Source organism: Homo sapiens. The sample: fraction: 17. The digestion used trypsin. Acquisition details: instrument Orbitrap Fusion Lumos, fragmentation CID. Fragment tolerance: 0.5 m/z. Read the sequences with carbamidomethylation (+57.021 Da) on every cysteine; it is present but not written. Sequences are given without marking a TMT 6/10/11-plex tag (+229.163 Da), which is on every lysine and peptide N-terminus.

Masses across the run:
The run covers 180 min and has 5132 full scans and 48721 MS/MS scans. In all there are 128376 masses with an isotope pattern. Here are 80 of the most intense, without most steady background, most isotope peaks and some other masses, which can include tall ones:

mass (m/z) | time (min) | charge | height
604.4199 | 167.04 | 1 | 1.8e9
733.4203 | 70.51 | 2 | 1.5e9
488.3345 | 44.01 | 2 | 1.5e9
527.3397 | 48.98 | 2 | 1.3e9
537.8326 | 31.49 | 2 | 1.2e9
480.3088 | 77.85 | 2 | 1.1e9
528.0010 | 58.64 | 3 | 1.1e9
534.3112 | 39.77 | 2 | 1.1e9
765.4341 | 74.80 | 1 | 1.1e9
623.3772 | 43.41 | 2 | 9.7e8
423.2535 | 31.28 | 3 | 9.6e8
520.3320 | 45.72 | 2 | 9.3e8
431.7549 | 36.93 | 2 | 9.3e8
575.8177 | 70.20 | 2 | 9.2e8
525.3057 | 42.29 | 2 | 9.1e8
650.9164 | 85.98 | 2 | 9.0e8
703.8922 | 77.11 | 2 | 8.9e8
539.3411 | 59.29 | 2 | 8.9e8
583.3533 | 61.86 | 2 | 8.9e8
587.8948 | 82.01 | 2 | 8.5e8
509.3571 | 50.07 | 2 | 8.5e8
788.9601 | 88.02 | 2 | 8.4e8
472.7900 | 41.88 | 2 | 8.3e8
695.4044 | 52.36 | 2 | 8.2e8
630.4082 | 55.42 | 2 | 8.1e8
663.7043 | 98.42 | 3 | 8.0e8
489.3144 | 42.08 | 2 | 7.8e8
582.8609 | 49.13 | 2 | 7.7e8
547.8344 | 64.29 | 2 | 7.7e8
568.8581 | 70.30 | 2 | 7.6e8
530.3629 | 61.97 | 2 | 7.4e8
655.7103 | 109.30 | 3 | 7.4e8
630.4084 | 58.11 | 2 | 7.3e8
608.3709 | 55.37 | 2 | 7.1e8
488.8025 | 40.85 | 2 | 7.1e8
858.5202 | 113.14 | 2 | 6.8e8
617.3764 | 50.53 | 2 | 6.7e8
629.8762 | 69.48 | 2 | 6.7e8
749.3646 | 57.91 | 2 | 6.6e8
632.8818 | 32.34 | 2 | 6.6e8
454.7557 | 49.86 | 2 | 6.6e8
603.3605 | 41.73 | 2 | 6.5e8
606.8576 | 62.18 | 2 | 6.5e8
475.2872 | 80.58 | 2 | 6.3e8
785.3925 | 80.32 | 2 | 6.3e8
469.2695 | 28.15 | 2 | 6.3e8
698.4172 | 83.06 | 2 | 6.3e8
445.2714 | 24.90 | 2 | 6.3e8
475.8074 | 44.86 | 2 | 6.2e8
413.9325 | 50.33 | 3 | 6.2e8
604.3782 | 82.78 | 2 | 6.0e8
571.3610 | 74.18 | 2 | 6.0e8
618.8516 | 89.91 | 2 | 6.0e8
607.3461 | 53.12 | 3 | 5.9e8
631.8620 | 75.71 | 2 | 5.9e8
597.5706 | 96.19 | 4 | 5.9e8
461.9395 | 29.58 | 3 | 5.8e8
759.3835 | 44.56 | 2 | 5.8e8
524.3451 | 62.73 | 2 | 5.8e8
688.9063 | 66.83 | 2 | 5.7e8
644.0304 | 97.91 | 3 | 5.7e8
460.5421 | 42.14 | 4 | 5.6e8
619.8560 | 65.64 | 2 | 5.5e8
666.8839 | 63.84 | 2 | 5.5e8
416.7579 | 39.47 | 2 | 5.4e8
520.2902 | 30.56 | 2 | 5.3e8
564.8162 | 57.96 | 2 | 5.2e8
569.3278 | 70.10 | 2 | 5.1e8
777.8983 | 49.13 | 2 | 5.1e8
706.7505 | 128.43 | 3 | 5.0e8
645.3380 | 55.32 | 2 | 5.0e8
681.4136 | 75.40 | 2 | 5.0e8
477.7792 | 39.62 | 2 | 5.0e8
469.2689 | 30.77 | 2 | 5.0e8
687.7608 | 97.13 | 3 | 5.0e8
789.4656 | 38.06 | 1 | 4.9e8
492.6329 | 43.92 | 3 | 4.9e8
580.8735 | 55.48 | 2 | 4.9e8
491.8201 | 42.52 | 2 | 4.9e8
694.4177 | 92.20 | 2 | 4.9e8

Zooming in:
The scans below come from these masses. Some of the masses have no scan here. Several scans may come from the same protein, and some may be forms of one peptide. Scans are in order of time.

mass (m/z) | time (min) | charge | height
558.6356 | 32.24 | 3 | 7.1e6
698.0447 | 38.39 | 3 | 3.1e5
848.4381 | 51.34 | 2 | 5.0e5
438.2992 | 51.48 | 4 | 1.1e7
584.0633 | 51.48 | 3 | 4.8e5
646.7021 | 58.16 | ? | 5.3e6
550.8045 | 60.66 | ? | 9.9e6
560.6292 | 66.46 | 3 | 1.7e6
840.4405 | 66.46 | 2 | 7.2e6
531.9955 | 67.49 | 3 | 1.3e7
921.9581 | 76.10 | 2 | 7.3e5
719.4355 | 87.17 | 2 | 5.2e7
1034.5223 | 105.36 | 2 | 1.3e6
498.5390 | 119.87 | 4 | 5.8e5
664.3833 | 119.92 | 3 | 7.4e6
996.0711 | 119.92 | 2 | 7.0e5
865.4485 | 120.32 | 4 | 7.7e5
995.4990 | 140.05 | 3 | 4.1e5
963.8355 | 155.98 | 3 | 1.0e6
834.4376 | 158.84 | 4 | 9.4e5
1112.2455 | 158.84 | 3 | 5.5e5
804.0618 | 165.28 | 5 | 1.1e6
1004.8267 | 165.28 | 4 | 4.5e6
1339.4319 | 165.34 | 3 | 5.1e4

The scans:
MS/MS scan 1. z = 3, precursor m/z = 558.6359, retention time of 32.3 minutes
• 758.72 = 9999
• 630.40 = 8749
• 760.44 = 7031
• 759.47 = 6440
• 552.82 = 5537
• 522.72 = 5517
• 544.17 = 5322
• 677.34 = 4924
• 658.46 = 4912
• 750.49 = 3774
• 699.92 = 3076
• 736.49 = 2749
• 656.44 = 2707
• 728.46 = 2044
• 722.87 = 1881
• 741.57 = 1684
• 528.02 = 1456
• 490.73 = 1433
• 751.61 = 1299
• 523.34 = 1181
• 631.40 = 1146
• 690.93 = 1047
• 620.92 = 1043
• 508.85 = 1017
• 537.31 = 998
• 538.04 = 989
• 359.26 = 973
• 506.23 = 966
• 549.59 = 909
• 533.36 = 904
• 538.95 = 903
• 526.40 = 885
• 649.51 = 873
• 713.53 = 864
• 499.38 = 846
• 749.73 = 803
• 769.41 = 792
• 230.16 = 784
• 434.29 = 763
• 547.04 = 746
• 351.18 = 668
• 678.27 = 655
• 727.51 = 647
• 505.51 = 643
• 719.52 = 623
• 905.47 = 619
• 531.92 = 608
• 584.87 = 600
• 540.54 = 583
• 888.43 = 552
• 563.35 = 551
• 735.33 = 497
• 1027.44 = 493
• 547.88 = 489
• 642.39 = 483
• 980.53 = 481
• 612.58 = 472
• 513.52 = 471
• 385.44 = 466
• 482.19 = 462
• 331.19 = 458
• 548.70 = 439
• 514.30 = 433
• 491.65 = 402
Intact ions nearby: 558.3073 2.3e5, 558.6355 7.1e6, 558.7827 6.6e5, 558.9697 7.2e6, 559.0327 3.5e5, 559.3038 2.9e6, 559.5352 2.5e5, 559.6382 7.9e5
Fragment ions: 434.29 -> y(4)+, 533.36 -> y(5)+ +V, 630.40 -> y(6)+ +P, 499.38 -> y(9)++ +PNR, 584.87 -> y(11)++ +GN, 658.46 -> y(12)++ +F, 359.26 -> b(1)+ +E, 506.23 -> b(2)+ +F, 563.35 -> b(3)+ +G, 677.34 -> b(4)+ +N, 888.43 -> b(6)+ +PN, 522.72 -> b(7)++ +R, 620.92 -> b(9)++ +PV, 656.44 -> b(10)++ +A, 699.92 -> b(11)++ +S, 750.49 -> b(12)++ +T, 980.53 -> y(9)-NH3+, 690.93 -> b(11)-H2O++, 741.57 -> b(12)-H2O++, 331.19 -> a(1)+, 552.82 -> precursor-H2O+++, 631.40 -> y(6)+ isotope, 678.27 -> b(4)+ isotope
Sequences that fit:
#1 EFGNPNRPVASTR	99%

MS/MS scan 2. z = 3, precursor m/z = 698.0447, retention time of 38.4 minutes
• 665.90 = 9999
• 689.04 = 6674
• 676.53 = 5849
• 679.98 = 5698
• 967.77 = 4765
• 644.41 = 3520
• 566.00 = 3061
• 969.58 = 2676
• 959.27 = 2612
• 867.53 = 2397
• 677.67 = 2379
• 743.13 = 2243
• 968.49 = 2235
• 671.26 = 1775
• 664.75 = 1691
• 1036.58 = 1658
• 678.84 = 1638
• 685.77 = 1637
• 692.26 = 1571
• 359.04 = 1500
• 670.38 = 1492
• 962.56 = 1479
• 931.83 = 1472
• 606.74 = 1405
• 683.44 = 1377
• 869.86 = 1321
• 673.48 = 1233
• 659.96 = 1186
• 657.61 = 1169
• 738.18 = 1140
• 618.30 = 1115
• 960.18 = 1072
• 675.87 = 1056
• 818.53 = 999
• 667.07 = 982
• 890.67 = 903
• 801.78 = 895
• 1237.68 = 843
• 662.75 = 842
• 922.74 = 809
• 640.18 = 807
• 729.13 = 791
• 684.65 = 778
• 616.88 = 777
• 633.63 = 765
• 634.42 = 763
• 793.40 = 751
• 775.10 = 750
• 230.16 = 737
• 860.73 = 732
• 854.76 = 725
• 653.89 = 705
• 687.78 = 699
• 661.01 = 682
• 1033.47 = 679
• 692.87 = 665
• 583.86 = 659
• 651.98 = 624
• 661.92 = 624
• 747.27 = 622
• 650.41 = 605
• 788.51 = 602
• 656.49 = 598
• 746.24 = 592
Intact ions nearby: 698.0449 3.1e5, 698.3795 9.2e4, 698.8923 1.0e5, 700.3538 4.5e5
Fragment ions: 818.53 -> y(5)+, 931.83 -> y(6)+ +I, 566.00 -> y(8)++ +AQ, 738.18 -> y(11)++ +QSE, 867.53 -> y(13)++ +MQ, 618.30 -> b(3)+ +EMQ, 962.56 -> b(6)+ +QSE, 1033.47 -> b(7)+ +A, 729.13 -> y(11)-H2O++, 692.26 -> precursor-H2O+++
Sequences that fit:
#1 EMQQSEAQINTAKR	99%

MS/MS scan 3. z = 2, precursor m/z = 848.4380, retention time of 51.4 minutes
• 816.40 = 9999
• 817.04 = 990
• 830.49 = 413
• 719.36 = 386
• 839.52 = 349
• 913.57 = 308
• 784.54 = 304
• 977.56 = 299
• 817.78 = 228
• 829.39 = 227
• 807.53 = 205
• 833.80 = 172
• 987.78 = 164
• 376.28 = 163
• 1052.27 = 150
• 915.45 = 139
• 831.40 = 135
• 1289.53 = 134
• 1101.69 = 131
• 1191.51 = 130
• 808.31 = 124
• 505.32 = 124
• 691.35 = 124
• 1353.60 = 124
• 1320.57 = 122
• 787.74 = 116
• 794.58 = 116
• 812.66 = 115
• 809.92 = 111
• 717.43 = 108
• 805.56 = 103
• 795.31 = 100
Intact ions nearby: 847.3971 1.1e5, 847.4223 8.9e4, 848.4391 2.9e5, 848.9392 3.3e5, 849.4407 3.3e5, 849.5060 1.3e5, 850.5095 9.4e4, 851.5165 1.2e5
Fragment ions: 376.28 -> y(1)+ +K, 505.32 -> y(2)+ +E, 977.56 -> y(6)+, 719.36 -> b(4)+, 816.40 -> b(5)+ +P, 915.45 -> b(6)+ +V, 1191.51 -> b(8)+ +M(+15.99)E, 1320.57 -> b(9)+ +E, 839.52 -> precursor-H2O++
Sequences that fit:
#1 LSCEPVM(+15.99)EEK	99%

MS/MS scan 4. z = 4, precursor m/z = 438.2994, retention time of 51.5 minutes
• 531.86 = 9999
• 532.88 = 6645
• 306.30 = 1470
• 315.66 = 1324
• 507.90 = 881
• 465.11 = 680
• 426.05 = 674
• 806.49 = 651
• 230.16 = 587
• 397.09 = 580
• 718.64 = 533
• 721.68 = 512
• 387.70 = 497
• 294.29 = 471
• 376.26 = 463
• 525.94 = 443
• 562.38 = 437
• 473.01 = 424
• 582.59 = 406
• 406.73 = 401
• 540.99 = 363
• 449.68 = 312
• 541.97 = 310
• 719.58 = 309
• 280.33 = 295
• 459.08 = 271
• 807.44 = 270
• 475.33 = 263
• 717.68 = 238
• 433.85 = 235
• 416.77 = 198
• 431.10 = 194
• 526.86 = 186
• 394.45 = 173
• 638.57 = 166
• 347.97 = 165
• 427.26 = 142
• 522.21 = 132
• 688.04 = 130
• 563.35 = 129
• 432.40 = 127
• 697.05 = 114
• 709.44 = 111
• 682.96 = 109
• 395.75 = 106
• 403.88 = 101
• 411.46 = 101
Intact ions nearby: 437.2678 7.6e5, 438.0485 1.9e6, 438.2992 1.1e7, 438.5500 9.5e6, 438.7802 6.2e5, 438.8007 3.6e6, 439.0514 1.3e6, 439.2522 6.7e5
Fragment ions: 376.26 -> y(1)+ +K, 475.33 -> y(2)+ +V, 562.38 -> y(3)+ +S, 806.49 -> y(5)+ +PF, 582.59 -> y(6)++ +K, 294.29 -> b(1)++ +K, 473.01 -> b(2)++ +K, 563.35 -> y(3)+ isotope, 807.44 -> y(5)+ isotope
Sequences that fit:
#1 KKPFSVK	99%

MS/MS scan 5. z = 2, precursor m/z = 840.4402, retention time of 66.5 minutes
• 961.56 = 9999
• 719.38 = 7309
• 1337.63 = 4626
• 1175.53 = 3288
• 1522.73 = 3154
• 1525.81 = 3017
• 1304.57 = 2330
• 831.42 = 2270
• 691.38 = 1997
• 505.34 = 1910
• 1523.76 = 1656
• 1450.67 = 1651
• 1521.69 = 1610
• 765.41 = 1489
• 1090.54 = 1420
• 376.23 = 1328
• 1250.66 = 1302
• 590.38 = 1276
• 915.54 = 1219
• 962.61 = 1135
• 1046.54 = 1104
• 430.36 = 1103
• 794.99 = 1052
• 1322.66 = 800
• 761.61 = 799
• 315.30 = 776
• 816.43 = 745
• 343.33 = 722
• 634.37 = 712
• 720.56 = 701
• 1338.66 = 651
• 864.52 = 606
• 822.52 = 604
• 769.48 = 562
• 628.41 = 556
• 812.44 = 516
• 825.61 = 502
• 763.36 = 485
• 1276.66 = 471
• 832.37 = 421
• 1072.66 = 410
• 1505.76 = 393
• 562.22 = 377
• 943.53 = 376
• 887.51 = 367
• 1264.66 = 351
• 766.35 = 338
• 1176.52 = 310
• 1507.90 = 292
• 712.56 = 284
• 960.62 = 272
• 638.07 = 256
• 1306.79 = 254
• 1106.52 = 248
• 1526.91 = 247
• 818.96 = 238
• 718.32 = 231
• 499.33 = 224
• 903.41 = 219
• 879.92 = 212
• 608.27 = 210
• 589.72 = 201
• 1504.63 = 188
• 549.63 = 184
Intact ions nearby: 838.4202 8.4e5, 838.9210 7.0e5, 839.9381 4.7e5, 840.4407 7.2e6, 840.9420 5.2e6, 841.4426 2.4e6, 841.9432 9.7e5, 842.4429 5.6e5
Relative to scan 3, the neutral mass is about 16.00 Da lighter. Shared peaks include that scan's b(4)+, b(5)+, b(6)+, y(1)+ and y(2)+. Shifted by that mass: that scan's b(8)+ to 1175.53, b(9)+ to 1304.57, y(6)+ to 961.56.
Fragment ions: 376.23 -> y(1)+ +K, 505.34 -> y(2)+ +E, 634.37 -> y(3)+ +E, 765.41 -> y(4)+ +M, 864.52 -> y(5)+ +V, 961.56 -> y(6)+ +P, 1090.54 -> y(7)+ +E, 1250.66 -> y(8)+ +C, 1337.63 -> y(9)+ +S, 343.33 -> b(1)+ +L, 430.36 -> b(2)+ +S, 590.38 -> b(3)+ +C, 719.38 -> b(4)+ +E, 816.43 -> b(5)+ +P, 915.54 -> b(6)+ +V, 1046.54 -> b(7)+ +M, 1175.53 -> b(8)+ +E, 1304.57 -> b(9)+ +E, 943.53 -> y(6)-H2O+, 1072.66 -> y(7)-H2O+, 315.30 -> a(1)+, 691.38 -> a(4)+, 887.51 -> a(6)+, 1276.66 -> a(9)+, 831.42 -> precursor-H2O++, 720.56 -> b(4)+ isotope, 766.35 -> y(4)+ isotope, 962.61 -> y(6)+ isotope, 1176.52 -> b(8)+ isotope, 1338.66 -> y(9)+ isotope
Sequences that fit:
#1 LSCEPVMEEK	99%

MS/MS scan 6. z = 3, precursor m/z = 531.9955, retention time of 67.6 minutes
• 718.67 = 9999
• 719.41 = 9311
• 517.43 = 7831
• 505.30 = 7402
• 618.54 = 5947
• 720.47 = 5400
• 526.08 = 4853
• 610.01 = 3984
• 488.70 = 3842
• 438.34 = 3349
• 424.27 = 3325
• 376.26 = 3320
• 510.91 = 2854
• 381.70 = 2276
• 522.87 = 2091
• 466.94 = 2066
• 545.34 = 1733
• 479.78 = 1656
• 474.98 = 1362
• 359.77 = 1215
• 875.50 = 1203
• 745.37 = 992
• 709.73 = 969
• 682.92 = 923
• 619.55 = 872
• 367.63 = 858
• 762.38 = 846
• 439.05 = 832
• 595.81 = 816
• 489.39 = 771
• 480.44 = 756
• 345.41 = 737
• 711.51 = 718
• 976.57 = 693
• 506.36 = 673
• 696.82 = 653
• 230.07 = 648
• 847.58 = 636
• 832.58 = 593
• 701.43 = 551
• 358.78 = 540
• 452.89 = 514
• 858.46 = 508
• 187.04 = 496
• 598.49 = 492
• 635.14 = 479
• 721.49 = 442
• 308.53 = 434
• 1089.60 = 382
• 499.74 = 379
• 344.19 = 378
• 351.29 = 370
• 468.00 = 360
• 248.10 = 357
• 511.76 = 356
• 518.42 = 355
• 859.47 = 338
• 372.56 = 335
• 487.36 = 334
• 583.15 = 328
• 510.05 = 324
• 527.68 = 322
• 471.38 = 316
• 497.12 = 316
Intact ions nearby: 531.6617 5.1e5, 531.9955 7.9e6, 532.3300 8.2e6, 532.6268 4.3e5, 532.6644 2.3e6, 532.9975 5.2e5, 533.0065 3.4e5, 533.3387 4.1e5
Fragment ions: 376.26 -> y(1)+ +K, 505.30 -> y(2)+ +E, 618.54 -> y(3)+ +L, 719.41 -> y(4)+ +T, 832.58 -> y(5)+ +I, 762.38 -> b(4)+, 381.70 -> b(4)++, 875.50 -> b(5)+ +I, 438.34 -> b(5)++, 976.57 -> b(6)+ +T, 488.70 -> b(6)++, 1089.60 -> b(7)+ +L, 545.34 -> b(7)++, 610.01 -> b(8)++ +E, 487.36 -> y(2)-H2O+, 701.43 -> y(4)-H2O+, 595.81 -> y(8)-H2O++, 745.37 -> b(4)-NH3+, 858.46 -> b(5)-NH3+, 479.78 -> b(6)-H2O++, 526.08 -> precursor-H2O+++, 506.36 -> y(2)+ isotope, 619.55 -> y(3)+ isotope, 720.47 -> y(4)+ isotope, 859.47 -> b(5)-NH3+ isotope
Sequences that fit:
#1 RQTFITLEK	99%

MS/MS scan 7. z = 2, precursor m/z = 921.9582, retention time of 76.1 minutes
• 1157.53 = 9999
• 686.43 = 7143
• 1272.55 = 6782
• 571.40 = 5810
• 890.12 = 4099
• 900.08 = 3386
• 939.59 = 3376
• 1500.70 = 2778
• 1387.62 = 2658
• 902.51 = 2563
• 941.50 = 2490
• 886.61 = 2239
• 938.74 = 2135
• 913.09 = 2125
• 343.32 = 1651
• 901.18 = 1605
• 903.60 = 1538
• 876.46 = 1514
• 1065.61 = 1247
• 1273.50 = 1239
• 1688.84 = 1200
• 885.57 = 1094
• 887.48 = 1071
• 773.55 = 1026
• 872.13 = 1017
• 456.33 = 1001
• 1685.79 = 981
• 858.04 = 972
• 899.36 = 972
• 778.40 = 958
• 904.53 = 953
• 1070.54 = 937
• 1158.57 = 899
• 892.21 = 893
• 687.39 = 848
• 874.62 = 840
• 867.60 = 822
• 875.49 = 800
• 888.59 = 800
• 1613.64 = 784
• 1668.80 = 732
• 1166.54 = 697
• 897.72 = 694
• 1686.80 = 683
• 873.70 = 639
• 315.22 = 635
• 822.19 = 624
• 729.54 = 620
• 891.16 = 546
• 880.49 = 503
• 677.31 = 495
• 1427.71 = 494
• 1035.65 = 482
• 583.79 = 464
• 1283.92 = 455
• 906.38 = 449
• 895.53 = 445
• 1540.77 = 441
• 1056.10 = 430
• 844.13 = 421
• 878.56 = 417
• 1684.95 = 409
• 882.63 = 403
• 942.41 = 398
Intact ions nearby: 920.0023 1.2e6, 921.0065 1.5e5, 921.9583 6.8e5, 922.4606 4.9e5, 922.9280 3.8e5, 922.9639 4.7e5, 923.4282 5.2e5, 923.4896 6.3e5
Fragment ions: 677.31 -> y(5)+, 778.40 -> y(6)+ +T, 941.50 -> y(7)+ +Y, 1070.54 -> y(8)+ +E, 1157.53 -> y(9)+ +S, 1272.55 -> y(10)+ +D, 1387.62 -> y(11)+ +D, 1500.70 -> y(12)+ +L, 343.32 -> b(1)+ +L, 456.33 -> b(2)+ +L, 571.40 -> b(3)+ +D, 686.43 -> b(4)+ +D, 773.55 -> b(5)+ +S, 902.51 -> b(6)+ +E, 1065.61 -> b(7)+ +Y, 1166.54 -> b(8)+ +T, 1427.71 -> b(10)+ +CT, 1540.77 -> b(11)+ +I, 1668.80 -> b(12)+ +Q, 315.22 -> a(1)+, 913.09 -> precursor-H2O++, 687.39 -> b(4)+ isotope, 903.60 -> b(6)+ isotope, 942.41 -> y(7)+ isotope, 1158.57 -> y(9)+ isotope, 1273.50 -> y(10)+ isotope
Sequences that fit:
#1 LLDDSEYTCTIQR	99%

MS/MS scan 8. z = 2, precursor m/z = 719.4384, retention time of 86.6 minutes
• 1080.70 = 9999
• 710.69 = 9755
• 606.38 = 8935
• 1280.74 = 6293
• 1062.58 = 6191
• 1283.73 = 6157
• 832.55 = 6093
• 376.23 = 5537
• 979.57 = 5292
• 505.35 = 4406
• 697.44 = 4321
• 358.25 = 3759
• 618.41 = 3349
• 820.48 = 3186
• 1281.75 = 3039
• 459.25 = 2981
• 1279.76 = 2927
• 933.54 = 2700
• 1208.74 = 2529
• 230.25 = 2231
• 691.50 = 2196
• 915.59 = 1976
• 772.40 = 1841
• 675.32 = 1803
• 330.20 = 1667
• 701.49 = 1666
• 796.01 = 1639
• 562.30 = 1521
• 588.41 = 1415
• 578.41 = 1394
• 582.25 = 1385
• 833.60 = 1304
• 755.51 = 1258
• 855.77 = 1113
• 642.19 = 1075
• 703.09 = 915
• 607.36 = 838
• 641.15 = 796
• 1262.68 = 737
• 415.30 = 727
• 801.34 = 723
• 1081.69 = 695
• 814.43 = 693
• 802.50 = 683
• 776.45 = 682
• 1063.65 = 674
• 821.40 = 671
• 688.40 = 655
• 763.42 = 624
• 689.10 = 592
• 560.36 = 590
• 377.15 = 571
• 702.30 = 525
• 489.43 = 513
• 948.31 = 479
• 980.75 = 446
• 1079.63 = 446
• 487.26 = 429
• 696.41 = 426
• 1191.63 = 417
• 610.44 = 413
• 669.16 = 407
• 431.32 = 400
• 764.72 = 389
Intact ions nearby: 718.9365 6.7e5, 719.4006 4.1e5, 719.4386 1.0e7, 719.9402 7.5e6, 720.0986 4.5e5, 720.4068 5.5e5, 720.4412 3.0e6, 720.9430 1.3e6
Relative to scan 6, the neutral mass is about 156.10 Da lighter. Recurring here: that scan's y(1)+, y(2)+, y(3)+ and y(5)+. Shifted by that mass: that scan's b(4)+ to 606.38 (b(3)+ here), b(6)+ to 820.48 (b(5)+ here), b(7)+ to 933.54 (b(6)+ here).
Fragment ions: 376.23 -> y(1)+ +K, 505.35 -> y(2)+ +E, 618.41 -> y(3)+ +L, 832.55 -> y(5)+ +IT, 979.57 -> y(6)+ +F, 1080.70 -> y(7)+ +T, 358.25 -> b(1)+ +Q, 459.25 -> b(2)+ +T, 606.38 -> b(3)+ +F, 820.48 -> b(5)+ +IT, 933.54 -> b(6)+ +L, 1062.58 -> b(7)+ +E, 487.26 -> y(2)-H2O+, 814.43 -> y(5)-H2O+, 588.41 -> b(3)-H2O+, 915.59 -> b(6)-H2O+, 330.20 -> a(1)+, 431.32 -> a(2)+, 578.41 -> a(3)+, 701.49 -> y(4)-H2O+ or b(4)-H2O+, 710.69 -> precursor-H2O++, 377.15 -> y(1)+ isotope, 607.36 -> b(3)+ isotope, 821.40 -> b(5)+ isotope, 833.60 -> y(5)+ isotope, 980.75 -> y(6)+ isotope, 1081.69 -> y(7)+ isotope
Sequences that fit:
#1 QTFITLEK	99%

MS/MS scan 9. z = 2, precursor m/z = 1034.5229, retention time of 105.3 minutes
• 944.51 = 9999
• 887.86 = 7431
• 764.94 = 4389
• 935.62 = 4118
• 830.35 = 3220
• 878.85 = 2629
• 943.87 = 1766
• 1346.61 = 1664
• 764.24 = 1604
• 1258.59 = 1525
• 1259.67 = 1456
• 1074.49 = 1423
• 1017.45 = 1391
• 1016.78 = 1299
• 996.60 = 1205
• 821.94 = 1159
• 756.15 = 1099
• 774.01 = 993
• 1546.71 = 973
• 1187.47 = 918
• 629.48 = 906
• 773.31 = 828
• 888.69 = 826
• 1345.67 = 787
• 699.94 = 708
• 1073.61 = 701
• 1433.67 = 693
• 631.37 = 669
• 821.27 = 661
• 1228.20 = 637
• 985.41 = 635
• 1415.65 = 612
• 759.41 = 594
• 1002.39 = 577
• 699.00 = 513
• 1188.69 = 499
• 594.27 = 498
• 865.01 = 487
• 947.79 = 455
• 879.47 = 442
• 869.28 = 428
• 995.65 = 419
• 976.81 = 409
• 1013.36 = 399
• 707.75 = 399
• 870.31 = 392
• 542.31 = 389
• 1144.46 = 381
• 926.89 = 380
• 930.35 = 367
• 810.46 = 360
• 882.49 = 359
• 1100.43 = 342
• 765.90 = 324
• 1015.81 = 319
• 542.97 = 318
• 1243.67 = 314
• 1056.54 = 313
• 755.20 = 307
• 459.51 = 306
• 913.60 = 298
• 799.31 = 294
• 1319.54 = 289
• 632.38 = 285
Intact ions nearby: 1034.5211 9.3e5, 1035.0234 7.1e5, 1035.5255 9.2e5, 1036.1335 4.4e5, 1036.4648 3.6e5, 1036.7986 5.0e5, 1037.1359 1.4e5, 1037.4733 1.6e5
Fragment ions: 810.46 -> y(7)+, 995.65 -> y(9)+ +NA, 631.37 -> b(5)+, 759.41 -> b(6)+ +Q, 1002.39 -> b(8)+ +QD, 1073.61 -> b(9)+ +A, 1187.47 -> b(10)+ +N, 1258.59 -> b(11)+ +A, 1345.67 -> b(12)+ +S, 985.41 -> b(8)-NH3+, 1056.54 -> b(9)-NH3+, 1415.65 -> b(13)-NH3+, 632.38 -> b(5)+ isotope, 1259.67 -> b(11)+ isotope
Sequences that fit:
#1 ATGATQQDANASSLLDIY	99%

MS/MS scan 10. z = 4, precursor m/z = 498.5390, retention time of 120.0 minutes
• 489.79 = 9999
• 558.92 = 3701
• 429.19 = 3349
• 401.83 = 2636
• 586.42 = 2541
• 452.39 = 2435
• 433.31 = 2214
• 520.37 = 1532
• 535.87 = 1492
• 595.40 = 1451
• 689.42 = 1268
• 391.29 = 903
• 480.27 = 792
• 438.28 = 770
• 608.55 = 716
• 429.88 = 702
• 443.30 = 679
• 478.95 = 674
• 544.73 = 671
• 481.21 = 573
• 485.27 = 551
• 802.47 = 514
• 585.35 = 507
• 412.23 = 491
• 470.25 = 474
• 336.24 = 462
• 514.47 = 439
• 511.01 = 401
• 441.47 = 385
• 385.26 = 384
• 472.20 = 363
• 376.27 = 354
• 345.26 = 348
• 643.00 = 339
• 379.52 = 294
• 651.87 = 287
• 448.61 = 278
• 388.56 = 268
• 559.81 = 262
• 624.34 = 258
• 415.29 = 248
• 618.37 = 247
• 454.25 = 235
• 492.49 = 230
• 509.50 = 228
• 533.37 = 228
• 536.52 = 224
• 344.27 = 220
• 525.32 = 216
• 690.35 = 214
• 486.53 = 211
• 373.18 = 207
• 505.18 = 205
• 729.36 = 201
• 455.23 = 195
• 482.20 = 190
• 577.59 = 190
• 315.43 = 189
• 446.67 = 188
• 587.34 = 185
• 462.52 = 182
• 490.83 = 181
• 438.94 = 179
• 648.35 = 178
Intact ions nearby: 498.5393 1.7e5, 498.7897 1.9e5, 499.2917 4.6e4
Fragment ions: 376.27 -> y(1)+ +K, 433.31 -> y(2)+ +G, 595.40 -> y(9)++, 618.37 -> b(4)+, 689.42 -> b(5)+ +A, 802.47 -> b(6)+ +I, 401.83 -> b(6)++, 452.39 -> b(7)++ +T, 558.92 -> b(9)++ +NV, 535.87 -> y(8)-H2O++, 586.42 -> y(9)-H2O++, 690.35 -> b(5)+ isotope
Sequences that fit:
#1 GMLSAITNVVQNTGK	99%

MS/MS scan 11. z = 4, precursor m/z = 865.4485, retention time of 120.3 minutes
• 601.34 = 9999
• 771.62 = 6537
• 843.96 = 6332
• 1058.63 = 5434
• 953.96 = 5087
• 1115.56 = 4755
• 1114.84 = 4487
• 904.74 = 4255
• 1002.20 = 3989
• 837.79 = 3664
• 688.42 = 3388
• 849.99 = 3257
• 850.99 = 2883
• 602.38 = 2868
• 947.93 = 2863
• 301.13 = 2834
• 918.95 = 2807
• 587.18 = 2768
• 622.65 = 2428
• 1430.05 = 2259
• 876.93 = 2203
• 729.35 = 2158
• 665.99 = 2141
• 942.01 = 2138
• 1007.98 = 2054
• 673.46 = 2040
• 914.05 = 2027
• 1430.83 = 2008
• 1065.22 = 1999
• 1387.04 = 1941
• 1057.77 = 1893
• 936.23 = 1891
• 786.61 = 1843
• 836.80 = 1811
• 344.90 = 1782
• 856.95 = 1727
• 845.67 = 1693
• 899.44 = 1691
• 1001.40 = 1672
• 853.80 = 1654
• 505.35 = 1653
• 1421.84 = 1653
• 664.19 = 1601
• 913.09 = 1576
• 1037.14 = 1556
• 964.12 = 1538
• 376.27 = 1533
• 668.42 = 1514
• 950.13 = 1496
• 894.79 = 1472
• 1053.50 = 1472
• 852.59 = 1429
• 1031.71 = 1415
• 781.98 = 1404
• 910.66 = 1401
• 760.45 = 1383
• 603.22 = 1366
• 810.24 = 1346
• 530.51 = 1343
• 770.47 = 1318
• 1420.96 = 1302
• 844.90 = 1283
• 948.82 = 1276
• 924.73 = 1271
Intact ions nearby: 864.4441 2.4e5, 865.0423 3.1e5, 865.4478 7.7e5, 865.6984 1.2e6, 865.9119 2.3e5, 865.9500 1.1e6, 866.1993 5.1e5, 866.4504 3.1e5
Fragment ions: 376.27 -> y(1)+ +K, 601.34 -> y(3)+ +PQ, 688.42 -> y(4)+ +S, 344.90 -> y(4)++, 729.35 -> y(11)++, 1065.22 -> y(18)++, 587.18 -> b(3)+ +VEE, 771.62 -> b(5)+ +PS, 899.44 -> b(6)+ +Q, 836.80 -> b(14)++, 1001.40 -> b(17)++ +SEL, 1114.84 -> b(19)++ +II, 1430.05 -> b(25)++, 301.13 -> a(1)+ or y(3)++, 602.38 -> y(3)+ isotope
Sequences that fit:
#1 VEEPSQCLASGTAISELIIEDNNASPQK	90%

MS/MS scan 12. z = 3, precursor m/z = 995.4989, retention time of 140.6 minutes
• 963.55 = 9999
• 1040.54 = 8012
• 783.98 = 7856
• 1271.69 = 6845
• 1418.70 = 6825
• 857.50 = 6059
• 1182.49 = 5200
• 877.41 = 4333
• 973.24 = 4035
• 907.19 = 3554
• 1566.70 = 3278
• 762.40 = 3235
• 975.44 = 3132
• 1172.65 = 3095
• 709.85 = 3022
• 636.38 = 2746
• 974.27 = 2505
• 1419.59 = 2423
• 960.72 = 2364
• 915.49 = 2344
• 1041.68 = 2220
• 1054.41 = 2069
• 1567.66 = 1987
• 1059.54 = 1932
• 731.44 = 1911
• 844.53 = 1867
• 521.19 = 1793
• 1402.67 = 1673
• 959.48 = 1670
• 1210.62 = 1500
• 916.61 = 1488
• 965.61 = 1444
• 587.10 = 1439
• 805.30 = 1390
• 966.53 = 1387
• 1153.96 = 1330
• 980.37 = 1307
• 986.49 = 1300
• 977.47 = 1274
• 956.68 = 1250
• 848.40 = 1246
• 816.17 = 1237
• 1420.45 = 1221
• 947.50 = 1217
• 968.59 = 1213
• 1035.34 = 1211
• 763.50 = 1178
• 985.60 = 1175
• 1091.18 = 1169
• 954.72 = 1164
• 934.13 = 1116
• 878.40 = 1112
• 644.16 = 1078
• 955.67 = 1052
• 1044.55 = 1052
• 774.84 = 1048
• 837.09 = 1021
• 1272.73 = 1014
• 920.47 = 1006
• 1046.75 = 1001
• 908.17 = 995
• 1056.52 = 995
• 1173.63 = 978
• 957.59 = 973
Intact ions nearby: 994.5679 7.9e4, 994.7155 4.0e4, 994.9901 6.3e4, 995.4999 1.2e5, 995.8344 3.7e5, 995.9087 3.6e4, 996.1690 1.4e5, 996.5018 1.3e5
Fragment ions: 762.40 -> y(4)+, 877.41 -> y(5)+ +D, 1040.54 -> y(6)+ +Y, 1210.62 -> y(8)+ +GI, 1566.70 -> y(12)+, 783.98 -> y(12)++, 857.50 -> y(13)++ +M(+15.99), 907.19 -> y(14)++ +V, 963.55 -> y(15)++ +I, 1035.34 -> y(17)++ +SG, 731.44 -> b(4)+, 915.49 -> b(6)+ +LA, 1059.54 -> b(8)+ +SG, 1172.65 -> b(9)+ +I, 1271.69 -> b(10)+ +V, 1418.70 -> b(11)+ +M(+15.99), 709.85 -> b(11)++, 816.17 -> b(13)++ +PD, 973.24 -> b(17)++, 1054.41 -> b(18)++ +Y, 774.84 -> y(12)-H2O++, 844.53 -> b(5)+ or b(14)++, 763.50 -> y(4)+ isotope, 878.40 -> y(5)+ isotope, 1041.68 -> y(6)+ isotope, 1173.63 -> b(9)+ isotope, 1272.73 -> b(10)+ isotope, 1419.59 -> b(11)+ isotope, 1567.66 -> y(12)+ isotope
Sequences that fit:
#1 VLECLASGIVM(+15.99)PDGSGIYDPCEK	99%

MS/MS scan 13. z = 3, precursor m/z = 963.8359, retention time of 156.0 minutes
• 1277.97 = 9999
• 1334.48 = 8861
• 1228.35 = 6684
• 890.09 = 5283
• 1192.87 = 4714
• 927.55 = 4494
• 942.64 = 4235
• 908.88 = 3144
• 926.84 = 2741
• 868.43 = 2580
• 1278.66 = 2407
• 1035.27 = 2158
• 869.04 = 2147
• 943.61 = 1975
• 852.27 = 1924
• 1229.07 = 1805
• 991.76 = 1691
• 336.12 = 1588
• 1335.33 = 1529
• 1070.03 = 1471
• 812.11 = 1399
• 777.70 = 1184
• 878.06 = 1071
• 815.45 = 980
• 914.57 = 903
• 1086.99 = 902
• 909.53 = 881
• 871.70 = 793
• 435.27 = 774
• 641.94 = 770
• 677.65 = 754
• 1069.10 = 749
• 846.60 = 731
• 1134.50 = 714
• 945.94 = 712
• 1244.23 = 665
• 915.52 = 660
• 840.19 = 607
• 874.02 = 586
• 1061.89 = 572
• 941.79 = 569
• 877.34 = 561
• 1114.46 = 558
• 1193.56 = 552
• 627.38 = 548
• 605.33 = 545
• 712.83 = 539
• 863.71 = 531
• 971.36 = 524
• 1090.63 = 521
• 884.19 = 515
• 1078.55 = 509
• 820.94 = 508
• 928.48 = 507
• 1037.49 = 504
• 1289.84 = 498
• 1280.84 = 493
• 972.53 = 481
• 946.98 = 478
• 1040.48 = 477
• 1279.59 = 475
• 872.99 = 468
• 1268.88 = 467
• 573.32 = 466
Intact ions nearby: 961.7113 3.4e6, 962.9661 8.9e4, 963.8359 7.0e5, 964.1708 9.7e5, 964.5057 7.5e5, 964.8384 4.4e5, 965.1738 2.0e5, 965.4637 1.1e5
Fragment ions: 336.12 -> y(3)+ +IGF, 435.27 -> y(4)+ +V, 605.33 -> y(6)+ +VA, 908.88 -> y(9)+ +SSE, 1037.49 -> y(10)+ +E, 627.38 -> b(5)+, 942.64 -> b(8)+ +TTL, 777.70 -> b(15)++, 820.94 -> b(16)++ +S, 926.84 -> b(18)++ +LV, 991.76 -> b(19)++ +E, 1035.27 -> b(20)++ +S, 1192.87 -> b(23)++ +SEV, 1228.35 -> b(24)++ +A, 1277.97 -> b(25)++ +V, 1334.48 -> b(26)++ +I, 812.11 -> b(16)-H2O++, 1268.88 -> b(25)-H2O++, 914.57 -> a(8)+, 1070.03 -> b(21)-H2O++ or b(21)-NH3++, 943.61 -> b(8)+ isotope
Sequences that fit:
#1 TGPAATTLPDGAAAESLVESSEVAVIGF	90%

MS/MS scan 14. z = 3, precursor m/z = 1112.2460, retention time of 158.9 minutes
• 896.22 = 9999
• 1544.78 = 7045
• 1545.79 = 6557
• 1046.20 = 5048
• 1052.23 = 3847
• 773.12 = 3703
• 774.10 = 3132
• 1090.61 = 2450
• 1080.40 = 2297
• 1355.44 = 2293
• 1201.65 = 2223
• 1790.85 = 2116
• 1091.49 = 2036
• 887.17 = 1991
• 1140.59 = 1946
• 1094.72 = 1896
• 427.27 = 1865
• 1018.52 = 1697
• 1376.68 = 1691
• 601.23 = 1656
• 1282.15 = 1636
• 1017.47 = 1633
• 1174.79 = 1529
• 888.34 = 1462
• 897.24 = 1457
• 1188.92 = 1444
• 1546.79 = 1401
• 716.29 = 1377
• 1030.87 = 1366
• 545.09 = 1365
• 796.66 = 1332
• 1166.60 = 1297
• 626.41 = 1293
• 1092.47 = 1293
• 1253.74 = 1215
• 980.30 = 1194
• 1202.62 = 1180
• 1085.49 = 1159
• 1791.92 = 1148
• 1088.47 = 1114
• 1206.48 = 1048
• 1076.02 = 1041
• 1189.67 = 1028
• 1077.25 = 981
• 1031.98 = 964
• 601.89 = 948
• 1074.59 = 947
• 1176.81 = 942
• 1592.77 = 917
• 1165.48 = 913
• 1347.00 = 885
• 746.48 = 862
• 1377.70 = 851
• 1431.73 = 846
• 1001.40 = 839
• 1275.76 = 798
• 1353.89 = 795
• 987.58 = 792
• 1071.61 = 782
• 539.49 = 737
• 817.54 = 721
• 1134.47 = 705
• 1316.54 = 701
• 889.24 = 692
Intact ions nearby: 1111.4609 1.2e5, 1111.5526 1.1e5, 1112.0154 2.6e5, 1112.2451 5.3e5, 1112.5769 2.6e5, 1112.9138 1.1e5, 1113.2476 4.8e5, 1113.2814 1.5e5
Fragment ions: 626.41 -> y(3)+ +SKY, 987.58 -> y(6)+ +DVF, 1074.59 -> y(7)+ +S, 1275.76 -> y(9)+ +SN, 1376.68 -> y(10)+ +T, 1790.85 -> y(14)+, 896.22 -> y(14)++, 746.48 -> b(4)+, 817.54 -> b(5)+ +A, 1017.47 -> b(7)+ +AE, 1088.47 -> b(8)+ +A, 1201.65 -> b(9)+ +I, 1316.54 -> b(10)+ +D, 1431.73 -> b(11)+ +D, 1544.78 -> b(12)+ +I, 773.12 -> b(12)++, 980.30 -> b(16)++, 1030.87 -> b(17)++ +T, 1174.79 -> b(20)++ +SNS, 1282.15 -> b(22)++ +DV, 1355.44 -> b(23)++ +F, 1071.61 -> b(8)-NH3+, 601.23 -> b(3)-NH3+ or b(9)++, 1202.62 -> b(9)+ isotope, 1377.70 -> y(10)+ isotope, 1545.79 -> b(12)+ isotope, 1791.92 -> y(14)+ isotope
Sequences that fit:
#1 QFLQAAEAIDDIPFGITSNSDVFSKY	99%

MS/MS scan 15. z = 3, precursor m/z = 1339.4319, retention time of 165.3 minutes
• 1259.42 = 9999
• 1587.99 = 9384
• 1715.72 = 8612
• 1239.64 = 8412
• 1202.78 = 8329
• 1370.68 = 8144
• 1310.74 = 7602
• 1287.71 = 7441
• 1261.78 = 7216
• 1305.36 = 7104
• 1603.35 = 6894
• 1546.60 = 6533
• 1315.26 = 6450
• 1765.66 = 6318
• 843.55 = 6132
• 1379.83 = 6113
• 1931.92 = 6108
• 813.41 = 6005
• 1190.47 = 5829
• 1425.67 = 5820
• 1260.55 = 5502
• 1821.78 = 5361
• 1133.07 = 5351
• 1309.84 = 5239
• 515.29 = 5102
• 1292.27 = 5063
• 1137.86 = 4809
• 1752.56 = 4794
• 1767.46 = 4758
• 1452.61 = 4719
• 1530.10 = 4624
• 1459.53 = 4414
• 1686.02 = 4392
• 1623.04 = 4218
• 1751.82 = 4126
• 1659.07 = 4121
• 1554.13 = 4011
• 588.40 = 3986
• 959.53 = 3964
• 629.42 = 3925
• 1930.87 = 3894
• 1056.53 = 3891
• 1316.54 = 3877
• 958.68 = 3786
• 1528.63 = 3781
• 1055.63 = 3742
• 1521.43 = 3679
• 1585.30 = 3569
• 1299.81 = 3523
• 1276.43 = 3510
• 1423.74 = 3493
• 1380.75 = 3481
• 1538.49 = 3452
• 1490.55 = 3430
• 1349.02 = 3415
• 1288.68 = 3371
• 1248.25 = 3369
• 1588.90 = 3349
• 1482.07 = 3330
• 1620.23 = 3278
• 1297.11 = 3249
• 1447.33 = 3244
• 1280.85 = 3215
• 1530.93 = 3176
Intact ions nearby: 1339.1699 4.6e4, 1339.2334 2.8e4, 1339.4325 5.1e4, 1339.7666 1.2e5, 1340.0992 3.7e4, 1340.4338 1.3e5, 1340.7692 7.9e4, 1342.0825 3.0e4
Fragment ions: 588.40 -> y(3)+ +VIK, 843.55 -> y(6)+ +AAI, 958.68 -> y(7)+ +D, 1425.67 -> y(22)++, 1482.07 -> y(23)++ +L, 1751.82 -> y(28)++, 515.29 -> b(3)+ +VAD, 629.42 -> b(4)+ +N, 813.41 -> b(6)+ +LA, 1309.84 -> b(11)+, 1056.53 -> b(16)++, 1137.86 -> b(17)++ +Y, 1315.26 -> b(20)++ +EIL, 1530.10 -> b(24)++, 1623.04 -> b(26)++ +DA
Sequences that fit:
#1 VADNLAIQLAAVTEDKYEILQSVDDAAIVIK	90%

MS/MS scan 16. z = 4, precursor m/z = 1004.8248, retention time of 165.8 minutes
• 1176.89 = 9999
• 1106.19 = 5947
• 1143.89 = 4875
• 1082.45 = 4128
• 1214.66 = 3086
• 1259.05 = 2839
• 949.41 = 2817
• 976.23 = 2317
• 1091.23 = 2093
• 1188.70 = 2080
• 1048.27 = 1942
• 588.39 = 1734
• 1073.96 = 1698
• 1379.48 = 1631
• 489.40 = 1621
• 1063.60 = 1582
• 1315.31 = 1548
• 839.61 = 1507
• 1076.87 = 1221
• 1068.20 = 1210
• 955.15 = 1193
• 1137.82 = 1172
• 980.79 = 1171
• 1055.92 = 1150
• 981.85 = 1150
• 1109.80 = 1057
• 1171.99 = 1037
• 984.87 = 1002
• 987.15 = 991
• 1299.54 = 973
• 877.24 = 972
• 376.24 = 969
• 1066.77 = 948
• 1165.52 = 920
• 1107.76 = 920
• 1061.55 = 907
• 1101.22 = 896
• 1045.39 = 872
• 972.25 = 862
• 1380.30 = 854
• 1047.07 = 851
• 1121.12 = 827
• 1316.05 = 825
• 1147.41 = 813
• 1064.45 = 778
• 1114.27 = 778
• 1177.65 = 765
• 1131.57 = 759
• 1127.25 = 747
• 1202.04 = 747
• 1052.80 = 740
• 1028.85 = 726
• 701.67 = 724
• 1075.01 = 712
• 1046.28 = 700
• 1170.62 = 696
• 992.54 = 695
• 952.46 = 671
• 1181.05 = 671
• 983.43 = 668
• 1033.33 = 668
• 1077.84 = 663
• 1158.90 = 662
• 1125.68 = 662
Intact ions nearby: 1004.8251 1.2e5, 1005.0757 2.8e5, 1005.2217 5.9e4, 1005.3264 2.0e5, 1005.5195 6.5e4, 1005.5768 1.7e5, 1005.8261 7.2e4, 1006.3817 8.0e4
The same neutral mass as scan 15, at another charge and at about the same time. Shared peaks include that scan's b(17)++, b(20)++ and y(3)+.
Fragment ions: 376.24 -> y(1)+ +K, 489.40 -> y(2)+ +I, 588.39 -> y(3)+ +V, 701.67 -> y(4)+ +I, 1137.82 -> b(17)++, 1259.05 -> b(19)++ +EI, 1315.31 -> b(20)++ +L, 1379.48 -> b(21)++ +Q
Sequences that fit:
#1 VADNLAIQLAAVTEDKYEILQSVDDAAIVIK	90%

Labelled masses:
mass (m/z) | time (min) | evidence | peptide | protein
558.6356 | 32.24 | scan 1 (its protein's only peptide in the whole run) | EFGNPNRPVASTR | TSR3 (rests on one peptide)
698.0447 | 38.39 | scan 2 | EMQQSEAQINTAKR | DDX27
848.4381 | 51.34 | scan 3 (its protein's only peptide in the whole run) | LSCEPVM(+15.99)EEK | CDC42EP3 (rests on one peptide)
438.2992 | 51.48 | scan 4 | KKPFSVK | GNL1
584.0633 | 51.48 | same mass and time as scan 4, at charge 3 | KKPFSVK | GNL1
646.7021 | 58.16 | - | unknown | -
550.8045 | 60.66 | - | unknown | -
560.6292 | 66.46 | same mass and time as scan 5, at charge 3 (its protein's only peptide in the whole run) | LSCEPVMEEK | CDC42EP3 (rests on one peptide)
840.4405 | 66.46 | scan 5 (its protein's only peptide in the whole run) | LSCEPVMEEK | CDC42EP3 (rests on one peptide)
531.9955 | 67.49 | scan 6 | RQTFITLEK | RIF1
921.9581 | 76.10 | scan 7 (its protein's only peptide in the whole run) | LLDDSEYTCTIQR | FRMD5 (rests on one peptide)
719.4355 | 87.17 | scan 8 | QTFITLEK | RIF1
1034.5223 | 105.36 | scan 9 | ATGATQQDANASSLLDIY | NOLC1
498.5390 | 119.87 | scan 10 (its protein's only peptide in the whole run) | GMLSAITNVVQNTGK | FAM114A1 (rests on one peptide)
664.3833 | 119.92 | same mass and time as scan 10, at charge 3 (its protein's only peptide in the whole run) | GMLSAITNVVQNTGK | FAM114A1 (rests on one peptide)
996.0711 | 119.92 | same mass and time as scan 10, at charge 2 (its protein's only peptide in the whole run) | GMLSAITNVVQNTGK | FAM114A1 (rests on one peptide)
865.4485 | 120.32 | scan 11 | VEEPSQCLASGTAISELIIEDNNASPQK | RIF1
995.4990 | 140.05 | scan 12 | VLECLASGIVM(+15.99)PDGSGIYDPCEK | ILF3
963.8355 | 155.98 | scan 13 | TGPAATTLPDGAAAESLVESSEVAVIGF | P4HB
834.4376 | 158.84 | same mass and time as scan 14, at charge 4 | QFLQAAEAIDDIPFGITSNSDVFSKY | P4HB
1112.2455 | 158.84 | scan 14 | QFLQAAEAIDDIPFGITSNSDVFSKY | P4HB
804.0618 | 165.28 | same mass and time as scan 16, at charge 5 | VADNLAIQLAAVTEDKYEILQSVDDAAIVIK | ILF3
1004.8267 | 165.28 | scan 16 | VADNLAIQLAAVTEDKYEILQSVDDAAIVIK | ILF3
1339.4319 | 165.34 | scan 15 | VADNLAIQLAAVTEDKYEILQSVDDAAIVIK | ILF3

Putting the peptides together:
- Scans 6, 8 and 11: 3 peptides of Telomere-associated protein RIF1 (RIF1, Q5UIP0). These scans cover residues 1218-1226 and 2120-2147 of its 2472 residues.
- Scans 12, 15 and 16: 2 peptides of Interleukin enhancer-binding factor 3 (ILF3, Q12906). These scans cover residues 128-158 and 275-297 of its 894 residues.
- Scans 13 and 14: 2 peptides of Protein disulfide-isomerase (P4HB, P07237). These scans cover residues 133-160 and 171-196 of its 508 residues.